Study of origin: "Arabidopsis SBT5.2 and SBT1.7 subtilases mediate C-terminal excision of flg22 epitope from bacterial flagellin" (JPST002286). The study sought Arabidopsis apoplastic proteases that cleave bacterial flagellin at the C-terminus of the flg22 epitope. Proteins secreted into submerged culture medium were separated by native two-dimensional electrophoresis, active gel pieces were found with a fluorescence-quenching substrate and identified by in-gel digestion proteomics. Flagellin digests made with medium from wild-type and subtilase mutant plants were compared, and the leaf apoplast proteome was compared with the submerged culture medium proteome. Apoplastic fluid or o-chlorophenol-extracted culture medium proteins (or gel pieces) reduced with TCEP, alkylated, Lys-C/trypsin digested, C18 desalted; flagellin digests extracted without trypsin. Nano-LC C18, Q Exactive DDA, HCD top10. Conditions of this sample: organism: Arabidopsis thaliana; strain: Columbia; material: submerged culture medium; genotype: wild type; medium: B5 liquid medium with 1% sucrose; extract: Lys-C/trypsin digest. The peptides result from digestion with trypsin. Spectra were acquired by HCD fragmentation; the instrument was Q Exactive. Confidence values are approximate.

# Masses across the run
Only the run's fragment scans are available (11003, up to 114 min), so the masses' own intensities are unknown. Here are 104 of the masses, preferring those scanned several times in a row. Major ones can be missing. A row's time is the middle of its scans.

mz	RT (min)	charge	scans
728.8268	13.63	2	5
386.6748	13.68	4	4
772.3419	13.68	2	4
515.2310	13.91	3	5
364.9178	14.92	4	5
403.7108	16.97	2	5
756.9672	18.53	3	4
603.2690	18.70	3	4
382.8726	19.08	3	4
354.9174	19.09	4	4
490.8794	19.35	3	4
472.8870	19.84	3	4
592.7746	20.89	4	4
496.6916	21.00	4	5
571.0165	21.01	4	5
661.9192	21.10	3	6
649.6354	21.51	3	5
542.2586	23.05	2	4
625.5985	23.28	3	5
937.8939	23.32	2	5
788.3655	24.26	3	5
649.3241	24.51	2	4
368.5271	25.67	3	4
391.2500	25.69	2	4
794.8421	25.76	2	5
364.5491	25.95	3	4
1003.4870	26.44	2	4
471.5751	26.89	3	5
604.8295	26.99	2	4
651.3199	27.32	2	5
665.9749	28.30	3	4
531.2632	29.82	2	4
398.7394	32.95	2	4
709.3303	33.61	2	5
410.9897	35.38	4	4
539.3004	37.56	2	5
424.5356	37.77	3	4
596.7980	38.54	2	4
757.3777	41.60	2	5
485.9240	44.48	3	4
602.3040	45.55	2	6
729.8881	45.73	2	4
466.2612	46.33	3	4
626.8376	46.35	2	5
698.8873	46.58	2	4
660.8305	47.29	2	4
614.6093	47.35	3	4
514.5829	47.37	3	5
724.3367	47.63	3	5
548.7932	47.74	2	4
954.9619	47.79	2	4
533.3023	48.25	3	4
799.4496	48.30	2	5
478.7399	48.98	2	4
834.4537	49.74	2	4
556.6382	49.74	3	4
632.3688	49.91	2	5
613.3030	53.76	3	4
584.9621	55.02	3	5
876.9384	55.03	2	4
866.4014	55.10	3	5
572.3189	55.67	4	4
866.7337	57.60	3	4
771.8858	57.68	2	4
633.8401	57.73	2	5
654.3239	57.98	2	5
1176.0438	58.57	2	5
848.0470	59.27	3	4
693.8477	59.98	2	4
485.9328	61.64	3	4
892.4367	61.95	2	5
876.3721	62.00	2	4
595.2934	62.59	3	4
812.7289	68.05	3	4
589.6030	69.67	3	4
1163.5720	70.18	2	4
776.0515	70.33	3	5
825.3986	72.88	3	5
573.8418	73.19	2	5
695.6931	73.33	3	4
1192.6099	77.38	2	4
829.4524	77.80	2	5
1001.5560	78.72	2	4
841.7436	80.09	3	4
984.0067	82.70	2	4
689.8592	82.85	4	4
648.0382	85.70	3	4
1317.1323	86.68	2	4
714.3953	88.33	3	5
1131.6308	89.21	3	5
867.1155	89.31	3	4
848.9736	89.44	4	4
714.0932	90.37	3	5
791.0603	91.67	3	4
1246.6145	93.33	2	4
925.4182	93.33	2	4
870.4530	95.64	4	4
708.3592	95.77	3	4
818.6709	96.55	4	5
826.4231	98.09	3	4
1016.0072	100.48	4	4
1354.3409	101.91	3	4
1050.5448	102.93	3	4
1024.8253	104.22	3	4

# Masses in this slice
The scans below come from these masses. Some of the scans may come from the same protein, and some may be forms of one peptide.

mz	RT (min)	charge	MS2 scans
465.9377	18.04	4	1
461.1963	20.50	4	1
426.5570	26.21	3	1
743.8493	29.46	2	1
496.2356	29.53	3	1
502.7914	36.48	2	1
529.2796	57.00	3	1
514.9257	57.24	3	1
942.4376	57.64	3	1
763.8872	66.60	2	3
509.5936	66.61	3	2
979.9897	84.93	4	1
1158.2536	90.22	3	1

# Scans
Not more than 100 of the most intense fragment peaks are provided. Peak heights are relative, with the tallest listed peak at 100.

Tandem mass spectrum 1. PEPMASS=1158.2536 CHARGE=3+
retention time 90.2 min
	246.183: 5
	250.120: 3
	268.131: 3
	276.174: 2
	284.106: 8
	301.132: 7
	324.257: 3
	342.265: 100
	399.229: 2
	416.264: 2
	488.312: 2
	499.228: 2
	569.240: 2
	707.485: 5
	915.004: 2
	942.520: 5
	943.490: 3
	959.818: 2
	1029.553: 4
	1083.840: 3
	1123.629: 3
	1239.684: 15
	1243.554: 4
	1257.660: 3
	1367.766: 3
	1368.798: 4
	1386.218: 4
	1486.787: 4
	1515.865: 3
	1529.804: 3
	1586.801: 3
Best hit: WNPTSIEEVDENEVEALFKPLSPEVEELKV with an M+3 precursor [85%]; WNPTSIEEVDEN(deam)EVEALFKPLSPEVEELKV with an M+2 precursor [5%]
Ion assignments for the leading candidate: y2+ 246.18, b2-NH3+ 284.11, b2+ 301.13, int. PTSI 399.23, y4+ 488.31, b4+ 499.23, b5-NH3+ 569.24, y8+ 942.52, y9+ 1029.55, y11+ 1239.68, y12+ 1367.77, y24++ 1386.22

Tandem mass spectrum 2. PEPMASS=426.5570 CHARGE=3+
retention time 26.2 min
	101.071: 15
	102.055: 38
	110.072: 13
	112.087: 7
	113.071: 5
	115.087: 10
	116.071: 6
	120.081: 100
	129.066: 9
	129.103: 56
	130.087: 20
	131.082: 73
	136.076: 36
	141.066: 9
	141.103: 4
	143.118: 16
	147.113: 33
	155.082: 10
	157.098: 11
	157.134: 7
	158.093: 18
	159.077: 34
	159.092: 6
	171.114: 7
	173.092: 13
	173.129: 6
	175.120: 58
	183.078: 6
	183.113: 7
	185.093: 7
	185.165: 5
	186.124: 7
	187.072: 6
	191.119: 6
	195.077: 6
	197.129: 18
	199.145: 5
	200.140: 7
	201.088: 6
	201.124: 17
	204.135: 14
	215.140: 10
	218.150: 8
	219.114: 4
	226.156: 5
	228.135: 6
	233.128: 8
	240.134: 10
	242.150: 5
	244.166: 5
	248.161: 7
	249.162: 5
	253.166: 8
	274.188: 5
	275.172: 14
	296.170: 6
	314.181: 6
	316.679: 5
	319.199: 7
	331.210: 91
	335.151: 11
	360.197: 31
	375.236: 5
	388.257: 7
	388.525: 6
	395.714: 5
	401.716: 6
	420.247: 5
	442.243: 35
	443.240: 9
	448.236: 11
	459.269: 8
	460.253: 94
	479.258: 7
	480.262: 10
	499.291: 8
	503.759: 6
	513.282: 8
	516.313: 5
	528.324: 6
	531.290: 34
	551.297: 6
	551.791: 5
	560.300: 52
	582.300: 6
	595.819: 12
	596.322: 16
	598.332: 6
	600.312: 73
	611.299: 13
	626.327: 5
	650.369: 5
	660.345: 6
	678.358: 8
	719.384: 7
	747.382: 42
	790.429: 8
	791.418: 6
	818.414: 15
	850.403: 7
Best hit: SALRGDFAEGVR [99%]
Ion assignments: E immonium 102.06, R-NH3 immonium 112.09, F immonium 120.08, int. GV-CO 129.10, a2+ 131.08, b2-H2O+ 141.07, int. GV 157.10, y1-NH3+ 158.09, b2+ 159.08, int. AE-CO 173.09, y1+ 175.12, int. AE-H2O 183.08, int. EG 187.07, int. FA-CO 191.12, int. AE 201.09, int. FA 219.11, a3+ 244.17, y2+ 274.19, y3-NH3+ 314.18, y3+ 331.21, y4-H2O+ 442.24, y4+ 460.25, y9++ 503.76, y5-H2O+ 513.28, y5+ 531.29, y10-H2O++ 551.30, y10-NH3++ 551.79, y10++ 560.30, b6-H2O+ 582.30, y11++ 595.82, y11++ isotope 596.32, b6+ 600.31, y6-H2O+ 660.35, y6+ 678.36, a7+ 719.38, b7+ 747.38, b8+ 818.41, y8+ 850.40

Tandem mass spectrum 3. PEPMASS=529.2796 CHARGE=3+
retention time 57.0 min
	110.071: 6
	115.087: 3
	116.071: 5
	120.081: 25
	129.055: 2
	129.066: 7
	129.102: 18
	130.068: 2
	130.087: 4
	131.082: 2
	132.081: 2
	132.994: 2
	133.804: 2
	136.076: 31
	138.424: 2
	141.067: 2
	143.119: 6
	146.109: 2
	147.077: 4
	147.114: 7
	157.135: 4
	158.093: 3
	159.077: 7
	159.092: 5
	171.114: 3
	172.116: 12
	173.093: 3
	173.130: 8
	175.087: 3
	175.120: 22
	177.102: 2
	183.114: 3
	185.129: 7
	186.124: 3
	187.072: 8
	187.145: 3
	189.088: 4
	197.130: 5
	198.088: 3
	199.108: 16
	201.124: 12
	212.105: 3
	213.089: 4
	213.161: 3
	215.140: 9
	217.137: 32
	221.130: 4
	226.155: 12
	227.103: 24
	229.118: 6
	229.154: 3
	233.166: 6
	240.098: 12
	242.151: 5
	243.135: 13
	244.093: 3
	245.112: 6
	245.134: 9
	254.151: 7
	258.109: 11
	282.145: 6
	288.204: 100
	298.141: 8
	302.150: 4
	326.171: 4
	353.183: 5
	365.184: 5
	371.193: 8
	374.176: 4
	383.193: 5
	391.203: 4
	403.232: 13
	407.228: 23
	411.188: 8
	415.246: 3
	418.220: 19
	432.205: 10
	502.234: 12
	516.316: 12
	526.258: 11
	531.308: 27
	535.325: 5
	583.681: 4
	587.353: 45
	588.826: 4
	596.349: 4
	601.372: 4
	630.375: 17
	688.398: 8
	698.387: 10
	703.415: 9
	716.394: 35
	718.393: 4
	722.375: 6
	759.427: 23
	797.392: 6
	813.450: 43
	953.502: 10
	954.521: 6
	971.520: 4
Best hit: MLEQIGTPEALDLR [99%]
Ion assignments: y1-NH3+ 158.09, y1+ 175.12, a2+ 217.14, b2+ 245.13, y2+ 288.20, int. PEA 298.14, int. LEQ-H2O 353.18, int. LEQ 371.19, b3+ 374.18, y3+ 403.23, y7++ 407.23, b4+ 502.23, y4+ 516.32, y5+ 587.35, y6-H2O+ 698.39, y6+ 716.39, y7+ 813.45, y9-H2O+ 953.50, y9+ 971.52

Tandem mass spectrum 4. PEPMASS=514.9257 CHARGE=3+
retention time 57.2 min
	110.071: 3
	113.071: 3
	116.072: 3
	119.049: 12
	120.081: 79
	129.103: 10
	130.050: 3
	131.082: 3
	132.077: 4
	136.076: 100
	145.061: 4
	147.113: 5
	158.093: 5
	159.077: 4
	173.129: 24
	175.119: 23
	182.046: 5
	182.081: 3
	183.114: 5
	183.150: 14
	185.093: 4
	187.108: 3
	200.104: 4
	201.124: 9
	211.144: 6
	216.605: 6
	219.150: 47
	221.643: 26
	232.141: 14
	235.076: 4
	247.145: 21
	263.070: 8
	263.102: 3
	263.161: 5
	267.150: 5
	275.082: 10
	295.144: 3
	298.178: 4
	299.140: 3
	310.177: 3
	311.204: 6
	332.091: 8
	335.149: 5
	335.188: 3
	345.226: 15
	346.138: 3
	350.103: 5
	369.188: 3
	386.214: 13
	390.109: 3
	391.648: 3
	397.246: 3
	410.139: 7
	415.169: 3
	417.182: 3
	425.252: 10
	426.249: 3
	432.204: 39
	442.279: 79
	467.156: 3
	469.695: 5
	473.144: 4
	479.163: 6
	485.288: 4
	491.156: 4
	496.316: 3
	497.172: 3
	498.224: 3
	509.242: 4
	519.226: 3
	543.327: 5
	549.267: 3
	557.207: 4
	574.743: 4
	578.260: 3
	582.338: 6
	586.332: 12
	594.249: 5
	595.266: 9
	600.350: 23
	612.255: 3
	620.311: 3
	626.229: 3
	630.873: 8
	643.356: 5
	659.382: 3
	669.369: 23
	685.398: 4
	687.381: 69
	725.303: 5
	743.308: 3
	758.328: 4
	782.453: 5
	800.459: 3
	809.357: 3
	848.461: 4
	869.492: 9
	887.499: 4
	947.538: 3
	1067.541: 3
Best hit: VFFDM(ox)SLSGTPIGR [99%]
Ion assignments: F immonium 120.08, int. GT-CO 131.08, int. SG 145.06, y1-NH3+ 158.09, int. GT 159.08, int. SL-CO 173.13, y1+ 175.12, int. SL-H2O 183.11, int. PI-CO 183.15, int. SL 201.12, int. PI 211.14, a2+ 219.15, y4++ 221.64, y2+ 232.14, int. M(ox)S 235.08, b2+ 247.15, int. DM(ox) 263.07, int. FD 263.10, y5-H2O++ 263.16, int. FF-CO 267.15, int. FF 295.14, int. DM(ox)S-H2O 332.09, y7-H2O++ 335.19, y3+ 345.23, int. DM(ox)S 350.10, int. FDM(ox) 410.14, y4-NH3+ 425.25, y4+ 442.28, int. FDM(ox)S 497.17, b4+ 509.24, y5+ 543.33, int. FFDM(ox) 557.21, y6-H2O+ 582.34, y6+ 600.35, y7-H2O+ 669.37, y7+ 687.38, b6-H2O+ 725.30, b6+ 743.31, y8-H2O+ 782.45, y8+ 800.46, y9-H2O+ 869.49, y9+ 887.50

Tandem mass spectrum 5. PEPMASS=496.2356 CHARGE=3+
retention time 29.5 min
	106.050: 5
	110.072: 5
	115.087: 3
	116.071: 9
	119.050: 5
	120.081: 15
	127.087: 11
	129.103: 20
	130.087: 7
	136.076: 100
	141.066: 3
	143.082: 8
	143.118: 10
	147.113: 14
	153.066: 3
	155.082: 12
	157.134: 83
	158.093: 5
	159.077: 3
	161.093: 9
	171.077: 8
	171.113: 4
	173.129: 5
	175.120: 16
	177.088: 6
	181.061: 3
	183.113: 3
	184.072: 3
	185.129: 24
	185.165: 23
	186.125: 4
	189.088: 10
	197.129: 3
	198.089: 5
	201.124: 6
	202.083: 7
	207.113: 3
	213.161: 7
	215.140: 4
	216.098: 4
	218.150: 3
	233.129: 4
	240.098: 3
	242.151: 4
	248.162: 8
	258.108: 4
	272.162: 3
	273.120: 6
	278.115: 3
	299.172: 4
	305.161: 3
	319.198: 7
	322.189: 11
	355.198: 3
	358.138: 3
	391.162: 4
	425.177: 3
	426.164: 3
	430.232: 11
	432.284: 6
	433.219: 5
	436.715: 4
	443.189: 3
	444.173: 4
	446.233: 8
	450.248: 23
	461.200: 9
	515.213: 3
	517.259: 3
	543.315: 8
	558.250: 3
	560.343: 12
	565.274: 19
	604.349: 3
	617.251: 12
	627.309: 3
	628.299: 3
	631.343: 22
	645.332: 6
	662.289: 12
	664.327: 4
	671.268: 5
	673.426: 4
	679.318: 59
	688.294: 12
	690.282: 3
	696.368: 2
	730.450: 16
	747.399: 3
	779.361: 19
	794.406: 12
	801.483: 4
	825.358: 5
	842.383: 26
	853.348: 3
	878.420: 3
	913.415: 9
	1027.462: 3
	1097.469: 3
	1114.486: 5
Best hit: AISTSNAYNDQFR [99%]
Ion assignments: F immonium 120.08, Y immonium 136.08, a2+ 157.13, y1-NH3+ 158.09, int. ST-CO 161.09, int. ST-H2O 171.08, int. IS-CO 173.13, y1+ 175.12, int. IS-H2O 183.11, int. SN-H2O 184.07, b2+ 185.13, int. ST 189.09, int. IS 201.12, int. SN 202.08, b3+ 272.16, int. SNA 273.12, int. YN 278.12, y2-NH3+ 305.16, y2+ 322.19, b4-H2O+ 355.20, int. NDQ 358.14, int. DQF 391.16, y3-NH3+ 433.22, y3+ 450.25, y4+ 565.27, b7-H2O+ 627.31, b7-NH3+ 628.30, y5-NH3+ 662.29, y5+ 679.32, y6-NH3+ 825.36, y6+ 842.38, y7+ 913.42, y8+ 1027.46, y9-NH3+ 1097.47, y9+ 1114.49

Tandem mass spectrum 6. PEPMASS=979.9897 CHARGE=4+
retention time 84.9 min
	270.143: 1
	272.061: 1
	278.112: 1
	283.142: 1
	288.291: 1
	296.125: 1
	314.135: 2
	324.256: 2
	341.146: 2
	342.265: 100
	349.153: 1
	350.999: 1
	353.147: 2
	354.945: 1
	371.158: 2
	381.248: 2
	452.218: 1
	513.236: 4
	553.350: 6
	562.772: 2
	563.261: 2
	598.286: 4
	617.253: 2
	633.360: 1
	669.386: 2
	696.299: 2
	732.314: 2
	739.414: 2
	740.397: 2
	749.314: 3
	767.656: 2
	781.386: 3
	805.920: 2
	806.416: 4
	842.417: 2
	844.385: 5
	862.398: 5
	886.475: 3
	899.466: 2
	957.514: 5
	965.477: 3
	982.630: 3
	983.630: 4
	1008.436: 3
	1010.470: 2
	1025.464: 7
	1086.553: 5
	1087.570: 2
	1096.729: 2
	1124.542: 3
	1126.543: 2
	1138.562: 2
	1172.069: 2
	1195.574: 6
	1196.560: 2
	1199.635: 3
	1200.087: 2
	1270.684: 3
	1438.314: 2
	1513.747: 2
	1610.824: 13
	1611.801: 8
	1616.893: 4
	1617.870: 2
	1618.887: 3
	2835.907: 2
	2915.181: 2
Best hit: NPAYSDTLYVAPLIGPDTVSTMPDQALEAFADHGIVK [99%]
Ion assignments: b3+ 283.14, int. PDT-H2O 296.13, int. PDT 314.14, int. PDQ 341.15, int. GPDT 371.16, int. VAPL 381.25, y5+ 553.35, y7+ 739.41, b7+ 749.31, y22+++ 781.39, y15++ 805.92, y15++ isotope 806.42, b8-H2O+ 844.39, b8+ 862.40, y8+ 886.48, y9+ 957.51, y18++ 965.48, b9-NH3+ 1008.44, b9+ 1025.46, y10+ 1086.55, b10+ 1124.54, b11+ 1195.57, y11+ 1199.64, y23++ 1200.09, y12+ 1270.68, y14+ 1513.75, y15+ 1610.82

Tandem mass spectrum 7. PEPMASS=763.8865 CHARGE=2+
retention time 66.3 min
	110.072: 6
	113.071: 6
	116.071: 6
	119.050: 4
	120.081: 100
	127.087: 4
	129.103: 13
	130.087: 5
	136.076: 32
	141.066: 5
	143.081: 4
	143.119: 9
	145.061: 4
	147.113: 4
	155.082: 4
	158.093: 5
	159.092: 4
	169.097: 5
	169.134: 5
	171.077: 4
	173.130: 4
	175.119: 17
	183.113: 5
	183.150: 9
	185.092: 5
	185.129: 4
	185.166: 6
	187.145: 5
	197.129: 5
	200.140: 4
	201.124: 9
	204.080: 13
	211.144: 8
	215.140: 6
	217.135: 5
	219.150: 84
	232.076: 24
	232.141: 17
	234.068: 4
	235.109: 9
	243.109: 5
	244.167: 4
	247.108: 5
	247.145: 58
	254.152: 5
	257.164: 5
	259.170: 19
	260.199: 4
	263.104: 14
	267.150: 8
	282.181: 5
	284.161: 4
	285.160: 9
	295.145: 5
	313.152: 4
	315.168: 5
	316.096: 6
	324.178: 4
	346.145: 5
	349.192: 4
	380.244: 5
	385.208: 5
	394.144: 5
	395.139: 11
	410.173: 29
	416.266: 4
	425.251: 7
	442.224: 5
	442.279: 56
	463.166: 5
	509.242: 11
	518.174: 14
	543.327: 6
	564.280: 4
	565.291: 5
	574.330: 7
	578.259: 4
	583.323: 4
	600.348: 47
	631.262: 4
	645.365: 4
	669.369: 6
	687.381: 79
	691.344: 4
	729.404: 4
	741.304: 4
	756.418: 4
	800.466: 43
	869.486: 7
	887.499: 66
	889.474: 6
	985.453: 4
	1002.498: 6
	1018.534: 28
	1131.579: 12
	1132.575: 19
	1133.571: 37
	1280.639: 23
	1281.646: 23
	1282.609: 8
Compared with scan 4, the neutral mass is about 16.00 Da lighter. The peaks in common include that scan's y1+, y2+, y4+, y5+, y6+, y7+, y8+ and y9+.
Best hit: VFFDMSLSGTPIGR [99%]
Ion assignments: F immonium 120.08, int. SG 145.06, y1-NH3+ 158.09, int. SL-CO 173.13, y1+ 175.12, int. SL-H2O 183.11, int. PI-CO 183.15, int. SL 201.12, int. PI 211.14, a2+ 219.15, y2+ 232.14, int. FD-CO 235.11, b2+ 247.15, int. FD 263.10, int. FF-CO 267.15, int. FF 295.15, int. FDM 394.14, int. FFD 410.17, y4-NH3+ 425.25, y4+ 442.28, b4+ 509.24, y5+ 543.33, y6-NH3+ 583.32, y6+ 600.35, y7-H2O+ 669.37, y7+ 687.38, y8+ 800.47, y9-H2O+ 869.49, y9+ 887.50, y10+ 1018.53, y11+ 1133.57, y12+ 1280.64, y12+ isotope 1281.65

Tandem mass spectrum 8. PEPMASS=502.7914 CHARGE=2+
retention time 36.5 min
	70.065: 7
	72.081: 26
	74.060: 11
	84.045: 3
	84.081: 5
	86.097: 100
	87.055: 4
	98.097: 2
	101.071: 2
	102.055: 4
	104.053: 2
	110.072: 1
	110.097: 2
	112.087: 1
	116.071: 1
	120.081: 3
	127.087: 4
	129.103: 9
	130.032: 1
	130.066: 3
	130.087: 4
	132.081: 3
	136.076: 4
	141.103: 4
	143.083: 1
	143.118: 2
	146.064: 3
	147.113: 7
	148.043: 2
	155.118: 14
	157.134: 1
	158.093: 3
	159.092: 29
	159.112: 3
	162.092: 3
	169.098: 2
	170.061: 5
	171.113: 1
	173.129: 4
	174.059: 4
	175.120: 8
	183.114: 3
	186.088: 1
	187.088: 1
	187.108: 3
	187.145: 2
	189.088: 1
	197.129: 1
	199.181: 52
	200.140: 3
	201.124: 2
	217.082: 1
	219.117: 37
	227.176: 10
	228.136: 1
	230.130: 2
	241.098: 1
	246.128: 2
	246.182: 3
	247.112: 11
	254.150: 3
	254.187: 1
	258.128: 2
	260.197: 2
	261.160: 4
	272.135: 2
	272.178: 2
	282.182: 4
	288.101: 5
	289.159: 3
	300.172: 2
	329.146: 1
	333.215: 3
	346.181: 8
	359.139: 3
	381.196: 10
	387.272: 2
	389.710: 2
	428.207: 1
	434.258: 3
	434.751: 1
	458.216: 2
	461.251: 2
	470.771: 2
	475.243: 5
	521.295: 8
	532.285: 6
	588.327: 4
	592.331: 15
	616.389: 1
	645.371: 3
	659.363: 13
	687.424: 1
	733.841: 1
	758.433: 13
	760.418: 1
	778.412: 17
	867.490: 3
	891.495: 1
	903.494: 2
Best hit: LLWASTSVK [99%]
Ion assignments: V immonium 72.08, T immonium 74.06, K-NH3 immonium 84.08, L/I immonium 86.10, y1-H2O+ 129.10, y1-NH3+ 130.09, y1+ 147.11, W immonium 159.09, int. SV-CO 159.11, int. SV-H2O 169.10, int. SV 187.11, int. ST 189.09, a2+ 199.18, b2+ 227.18, y2+ 246.18, int. LW-CO 272.18, int. LW 300.17, y3+ 333.22, y7-NH3++ 381.20, y7++ 389.71, y4+ 434.26, y5+ 521.30, y6+ 592.33, y7+ 778.41, y8+ 891.50

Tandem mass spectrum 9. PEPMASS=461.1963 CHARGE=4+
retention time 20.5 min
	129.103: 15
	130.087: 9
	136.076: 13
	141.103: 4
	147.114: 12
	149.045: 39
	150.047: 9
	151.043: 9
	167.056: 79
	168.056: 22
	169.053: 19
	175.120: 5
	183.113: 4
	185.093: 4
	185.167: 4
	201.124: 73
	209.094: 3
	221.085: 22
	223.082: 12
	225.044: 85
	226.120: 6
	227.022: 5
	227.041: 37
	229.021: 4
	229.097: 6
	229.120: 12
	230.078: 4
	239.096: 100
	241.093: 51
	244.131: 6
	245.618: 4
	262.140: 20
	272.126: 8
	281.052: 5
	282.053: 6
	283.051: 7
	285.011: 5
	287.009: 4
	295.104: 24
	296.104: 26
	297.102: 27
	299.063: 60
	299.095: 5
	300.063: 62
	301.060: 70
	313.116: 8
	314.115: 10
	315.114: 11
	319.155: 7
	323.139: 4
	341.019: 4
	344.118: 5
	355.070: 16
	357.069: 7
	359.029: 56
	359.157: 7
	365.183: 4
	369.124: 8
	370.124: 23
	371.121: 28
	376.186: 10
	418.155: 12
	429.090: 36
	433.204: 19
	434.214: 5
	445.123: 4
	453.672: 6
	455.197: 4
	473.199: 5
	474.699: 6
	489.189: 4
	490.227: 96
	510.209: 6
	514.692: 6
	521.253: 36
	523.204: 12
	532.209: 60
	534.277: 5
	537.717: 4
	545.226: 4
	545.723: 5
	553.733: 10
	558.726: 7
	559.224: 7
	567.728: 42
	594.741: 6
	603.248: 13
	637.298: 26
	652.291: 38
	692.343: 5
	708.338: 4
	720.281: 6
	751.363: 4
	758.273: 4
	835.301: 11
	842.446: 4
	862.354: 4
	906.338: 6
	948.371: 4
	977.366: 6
Best hit: DLDNDHHTDAAFGGNDK [99%]
Ion assignments: y1-H2O+ 129.10, y1-NH3+ 130.09, y1+ 147.11, a2+ 201.12, int. GGN 229.10, b2+ 229.12, y2-H2O+ 244.13, y5++ 245.62, y2+ 262.14, y6++ 319.16, y3-NH3+ 359.16, y3+ 376.19, y4+ 433.20, y5-NH3+ 473.20, b8++ 474.70, y5+ 490.23, b9-H2O++ 523.20, b9++ 532.21, b10-H2O++ 558.73, b10-NH3++ 559.22, b10++ 567.73, b11-NH3++ 594.74, b11++ 603.25, y6+ 637.30, y7+ 708.34, b8+ 948.37

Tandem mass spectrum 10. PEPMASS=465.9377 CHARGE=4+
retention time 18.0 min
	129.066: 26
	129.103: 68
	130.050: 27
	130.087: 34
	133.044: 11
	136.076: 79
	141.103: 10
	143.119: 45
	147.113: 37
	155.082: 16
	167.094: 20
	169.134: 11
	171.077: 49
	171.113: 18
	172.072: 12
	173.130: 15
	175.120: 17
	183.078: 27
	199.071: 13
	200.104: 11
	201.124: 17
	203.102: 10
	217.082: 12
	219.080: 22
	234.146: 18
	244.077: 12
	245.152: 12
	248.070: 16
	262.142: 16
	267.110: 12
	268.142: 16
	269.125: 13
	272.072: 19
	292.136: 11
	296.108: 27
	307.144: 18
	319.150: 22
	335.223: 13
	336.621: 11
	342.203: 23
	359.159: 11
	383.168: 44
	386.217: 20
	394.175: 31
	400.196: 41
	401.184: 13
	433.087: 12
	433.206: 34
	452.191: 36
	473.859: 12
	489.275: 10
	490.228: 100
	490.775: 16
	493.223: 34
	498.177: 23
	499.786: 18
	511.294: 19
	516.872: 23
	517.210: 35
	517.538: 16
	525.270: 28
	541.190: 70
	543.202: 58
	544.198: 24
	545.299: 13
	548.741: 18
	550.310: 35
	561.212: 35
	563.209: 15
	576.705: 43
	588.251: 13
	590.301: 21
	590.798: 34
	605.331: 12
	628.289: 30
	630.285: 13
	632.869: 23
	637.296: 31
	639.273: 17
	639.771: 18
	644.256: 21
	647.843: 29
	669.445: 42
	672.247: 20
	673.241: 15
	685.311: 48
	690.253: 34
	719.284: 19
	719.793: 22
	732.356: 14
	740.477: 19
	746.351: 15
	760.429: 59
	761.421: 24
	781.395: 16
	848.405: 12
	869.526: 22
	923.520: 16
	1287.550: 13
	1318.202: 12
Best hit: DMDNDHHTDAAFGGNDK with an M+1 precursor [90%]
Ion assignments: y1-H2O+ 129.10, y1-NH3+ 130.09, y1+ 147.11, a2+ 219.08, y2+ 262.14, y6++ 319.15, y3-NH3+ 359.16, y4+ 433.21, y5+ 490.23, b9++ 541.19, b10++ 576.71, y6+ 637.30

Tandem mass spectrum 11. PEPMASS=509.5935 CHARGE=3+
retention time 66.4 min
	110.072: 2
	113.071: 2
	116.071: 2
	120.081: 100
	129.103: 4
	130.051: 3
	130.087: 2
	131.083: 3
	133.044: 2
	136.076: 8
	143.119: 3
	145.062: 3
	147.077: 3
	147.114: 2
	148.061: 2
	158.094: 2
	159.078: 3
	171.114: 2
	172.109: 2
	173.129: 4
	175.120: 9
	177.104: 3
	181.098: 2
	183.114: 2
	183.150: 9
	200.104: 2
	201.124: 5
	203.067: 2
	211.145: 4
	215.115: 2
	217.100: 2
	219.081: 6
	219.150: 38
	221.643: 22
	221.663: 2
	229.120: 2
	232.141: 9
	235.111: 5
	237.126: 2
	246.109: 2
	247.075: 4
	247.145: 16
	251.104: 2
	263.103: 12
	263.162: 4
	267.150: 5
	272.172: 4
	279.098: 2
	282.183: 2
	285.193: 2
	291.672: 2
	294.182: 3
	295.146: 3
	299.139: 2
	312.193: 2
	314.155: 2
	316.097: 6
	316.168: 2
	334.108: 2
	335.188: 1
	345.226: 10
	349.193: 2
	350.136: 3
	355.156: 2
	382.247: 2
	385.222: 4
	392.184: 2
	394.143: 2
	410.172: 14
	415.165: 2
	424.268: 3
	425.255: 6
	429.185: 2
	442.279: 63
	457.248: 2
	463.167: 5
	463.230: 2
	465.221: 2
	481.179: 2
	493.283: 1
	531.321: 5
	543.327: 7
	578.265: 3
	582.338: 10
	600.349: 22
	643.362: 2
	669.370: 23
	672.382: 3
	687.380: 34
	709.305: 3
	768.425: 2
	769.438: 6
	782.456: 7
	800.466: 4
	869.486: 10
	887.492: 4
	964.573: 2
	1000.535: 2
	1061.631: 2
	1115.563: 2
The same neutral mass as scan 7, in a different charge state and at about the same time. Recurring here: scan 7's y1+, y2+, y4+, y5+, y6+, y7+, y8+ and y9+.
Best hit: VFFDMSLSGTPIGR [99%]
Ion assignments: F immonium 120.08, int. GT-CO 131.08, int. IG-CO 143.12, int. SG 145.06, y1-NH3+ 158.09, int. GT 159.08, int. IG 171.11, int. SL-CO 173.13, y1+ 175.12, int. SL-H2O 183.11, int. PI-CO 183.15, int. SL 201.12, int. PI 211.15, y2-NH3+ 215.12, int. MS 219.08, a2+ 219.15, y4++ 221.64, y2+ 232.14, int. FD-CO 235.11, int. SGT 246.11, int. DM 247.08, b2+ 247.15, int. FD 263.10, y5-H2O++ 263.16, int. FF-CO 267.15, y6-H2O++ 291.67, int. TPI-H2O 294.18, int. FF 295.15, int. TPI 312.19, int. DMS-H2O 316.10, int. DMS 334.11, y7-H2O++ 335.19, y3+ 345.23, int. FDM 394.14, int. FFD 410.17, y4-H2O+ 424.27, y4-NH3+ 425.26, y4+ 442.28, int. FDMS 481.18, y5+ 543.33, y6-H2O+ 582.34, y6+ 600.35, y7-H2O+ 669.37, y7+ 687.38, b6-H2O+ 709.31, y8-H2O+ 782.46, y8+ 800.47, y9-H2O+ 869.49, y9+ 887.49, y10-H2O+ 1000.54, y11-H2O+ 1115.56

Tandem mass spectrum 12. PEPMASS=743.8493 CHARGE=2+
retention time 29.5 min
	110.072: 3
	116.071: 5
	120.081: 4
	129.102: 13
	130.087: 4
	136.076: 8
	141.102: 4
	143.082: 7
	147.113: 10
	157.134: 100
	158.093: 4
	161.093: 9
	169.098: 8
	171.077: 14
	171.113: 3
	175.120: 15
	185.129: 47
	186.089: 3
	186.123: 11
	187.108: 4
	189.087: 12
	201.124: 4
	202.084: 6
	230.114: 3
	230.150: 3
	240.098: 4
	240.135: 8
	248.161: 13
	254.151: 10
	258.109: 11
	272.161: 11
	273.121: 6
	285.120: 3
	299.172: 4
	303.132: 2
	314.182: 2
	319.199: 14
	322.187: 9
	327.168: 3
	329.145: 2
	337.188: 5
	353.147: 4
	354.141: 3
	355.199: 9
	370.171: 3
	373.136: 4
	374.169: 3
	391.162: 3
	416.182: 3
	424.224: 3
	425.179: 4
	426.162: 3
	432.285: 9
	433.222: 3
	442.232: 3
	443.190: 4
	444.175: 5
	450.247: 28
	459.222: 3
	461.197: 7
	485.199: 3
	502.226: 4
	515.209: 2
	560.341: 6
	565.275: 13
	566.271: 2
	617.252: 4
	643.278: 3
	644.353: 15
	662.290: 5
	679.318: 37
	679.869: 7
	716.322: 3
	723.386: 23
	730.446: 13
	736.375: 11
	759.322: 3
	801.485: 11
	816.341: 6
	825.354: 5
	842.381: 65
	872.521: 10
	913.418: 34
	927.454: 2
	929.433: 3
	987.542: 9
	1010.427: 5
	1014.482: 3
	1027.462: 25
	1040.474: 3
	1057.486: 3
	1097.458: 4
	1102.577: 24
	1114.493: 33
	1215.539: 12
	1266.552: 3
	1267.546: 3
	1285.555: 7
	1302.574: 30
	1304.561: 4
The same neutral mass as scan 5, at another charge and at about the same time. Shared peaks include that scan's y2+, y3+, y4+, y5+, y6+, y7+, y8+ and y9+.
Best hit: AISTSNAYNDQFR [99%]
Ion assignments: F immonium 120.08, Y immonium 136.08, a2+ 157.13, y1-NH3+ 158.09, int. ST-CO 161.09, int. ST-H2O 171.08, y1+ 175.12, b2+ 185.13, int. NA 186.09, int. ST 189.09, int. IS 201.12, int. SN 202.08, b3-H2O+ 254.15, b3+ 272.16, int. SNA 273.12, int. TSN-H2O 285.12, int. TSN 303.13, y2+ 322.19, b4-H2O+ 355.20, int. TSNA 374.17, int. DQF 391.16, y3-NH3+ 433.22, b5-H2O+ 442.23, y3+ 450.25, y4+ 565.28, y11-NH3++ 643.28, y5-NH3+ 662.29, y5+ 679.32, y6-NH3+ 825.35, y6+ 842.38, y7+ 913.42, y8-NH3+ 1010.43, y8+ 1027.46, y9-NH3+ 1097.46, y9+ 1114.49, y10+ 1215.54, y11-NH3+ 1285.56, y11+ 1302.57

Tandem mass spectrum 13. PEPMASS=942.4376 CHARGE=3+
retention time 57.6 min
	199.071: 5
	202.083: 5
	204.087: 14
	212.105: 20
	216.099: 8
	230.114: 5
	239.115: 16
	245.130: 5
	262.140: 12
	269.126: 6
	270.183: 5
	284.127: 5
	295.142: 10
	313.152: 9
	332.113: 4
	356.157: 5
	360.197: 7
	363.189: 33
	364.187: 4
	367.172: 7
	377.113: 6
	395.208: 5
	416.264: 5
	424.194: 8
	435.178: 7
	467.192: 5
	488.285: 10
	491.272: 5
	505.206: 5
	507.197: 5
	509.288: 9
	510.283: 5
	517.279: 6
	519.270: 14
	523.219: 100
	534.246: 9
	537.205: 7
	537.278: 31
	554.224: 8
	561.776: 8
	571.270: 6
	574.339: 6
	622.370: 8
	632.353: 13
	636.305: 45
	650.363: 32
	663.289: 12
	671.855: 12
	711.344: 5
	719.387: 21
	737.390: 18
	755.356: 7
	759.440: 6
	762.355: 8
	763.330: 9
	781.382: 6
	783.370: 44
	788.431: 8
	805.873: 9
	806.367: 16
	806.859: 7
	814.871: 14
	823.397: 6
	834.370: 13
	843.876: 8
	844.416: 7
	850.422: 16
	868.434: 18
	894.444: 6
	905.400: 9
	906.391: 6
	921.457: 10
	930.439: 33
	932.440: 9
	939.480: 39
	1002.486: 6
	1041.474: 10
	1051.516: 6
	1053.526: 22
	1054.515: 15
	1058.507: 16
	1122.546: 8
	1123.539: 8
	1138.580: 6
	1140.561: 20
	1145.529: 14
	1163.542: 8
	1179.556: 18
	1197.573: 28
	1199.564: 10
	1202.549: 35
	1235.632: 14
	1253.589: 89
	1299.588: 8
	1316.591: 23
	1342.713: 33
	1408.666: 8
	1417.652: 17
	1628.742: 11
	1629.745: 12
Best hit: HTGAGILSMANSGPNTNGSQFFIC(cam)TDK [99%]
Ion assignments: int. NS 202.08, int. PN 212.11, int. NT 216.10, int. TGA 230.11, b2+ 239.12, y2+ 262.14, int. GPN 269.13, int. FF 295.14, int. PNT 313.15, int. NSGP 356.16, b8-H2O++ 360.20, y3+ 363.19, b4+ 367.17, int. C(cam)TD 377.11, b5+ 424.19, y4-H2O+ 505.21, b6-H2O+ 519.27, y4+ 523.22, b6+ 537.28, b12-H2O++ 561.78, a7+ 622.37, b7-H2O+ 632.35, y5+ 636.31, b7+ 650.36, b8-H2O+ 719.39, b8+ 737.39, b16++ 755.36, y6+ 783.37, y14-H2O++ 805.87, y14-NH3++ 806.37, y14++ 814.87, y15-H2O++ 834.37, b9-H2O+ 850.42, b9+ 868.43, b10-H2O+ 921.46, y7+ 930.44, b10+ 939.48, y8-NH3+ 1041.47, b11+ 1053.53, y8+ 1058.51, b12-H2O+ 1122.55, b12+ 1140.56, y9+ 1145.53, b13-H2O+ 1179.56, b13+ 1197.57, y10+ 1202.55, y11+ 1316.59, b15+ 1408.67, y12+ 1417.65, y14+ 1628.74, y14+ isotope 1629.75

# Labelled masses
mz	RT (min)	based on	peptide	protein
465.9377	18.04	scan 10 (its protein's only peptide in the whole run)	DMDNDHHTDAAFGGNDK with an M+1 precursor	Exchangeable effector locus protein (G3XDB5) (rests on one peptide)
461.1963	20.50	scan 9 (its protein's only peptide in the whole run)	DLDNDHHTDAAFGGNDK	Exchangeable effector locus protein (G3XDB5) (rests on one peptide)
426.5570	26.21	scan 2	SALRGDFAEGVR	At4g13360
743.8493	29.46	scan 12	AISTSNAYNDQFR	Transaldolase (A0A654G0W2)
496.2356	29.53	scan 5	AISTSNAYNDQFR	Transaldolase (A0A654G0W2)
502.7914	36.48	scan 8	LLWASTSVK	Transaldolase (A0A654G0W2)
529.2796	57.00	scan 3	MLEQIGTPEALDLR	Transaldolase (A0A654G0W2)
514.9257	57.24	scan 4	VFFDM(ox)SLSGTPIGR	CYP18-4
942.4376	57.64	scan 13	HTGAGILSMANSGPNTNGSQFFIC(cam)TDK	CYP18-4
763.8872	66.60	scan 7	VFFDMSLSGTPIGR	CYP18-4
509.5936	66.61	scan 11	VFFDMSLSGTPIGR	CYP18-4
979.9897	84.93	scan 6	NPAYSDTLYVAPLIGPDTVSTMPDQALEAFADHGIVK	Transaldolase (A0A654G0W2)
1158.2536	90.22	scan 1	WNPTSIEEVDENEVEALFKPLSPEVEELKV with an M+3 precursor	At4g13360

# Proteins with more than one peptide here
- Scans 1 and 2: 2 peptides of 3-hydroxyisobutyryl-CoA hydrolase-like protein 3, mitochondrial (At4g13360, Q9T0K7, Arabidopsis thaliana). These scans cover residues 369-380 and 392-421 of its 421 residues.
- Scans 3, 5, 6, 8 and 12: 4 peptides of Transaldolase (AN1_LOCUS22108, A0A654G0W2, Arabidopsis thaliana). These scans cover residues 121-133, 281-294 and 331-376 of its 438 residues.
- Scans 4, 7, 11 and 13: 2 peptides of Peptidyl-prolyl cis-trans isomerase CYP18-4 (CYP18-4, Q42406, Arabidopsis thaliana). These scans cover residues 6-19 and 99-125 of its 172 residues.
- Scans 9 and 10: 2 peptides of Exchangeable effector locus protein (PSPTO_1410, G3XDB5, Pseudomonas syringae). These scans cover residues 68-101 of its 138 residues.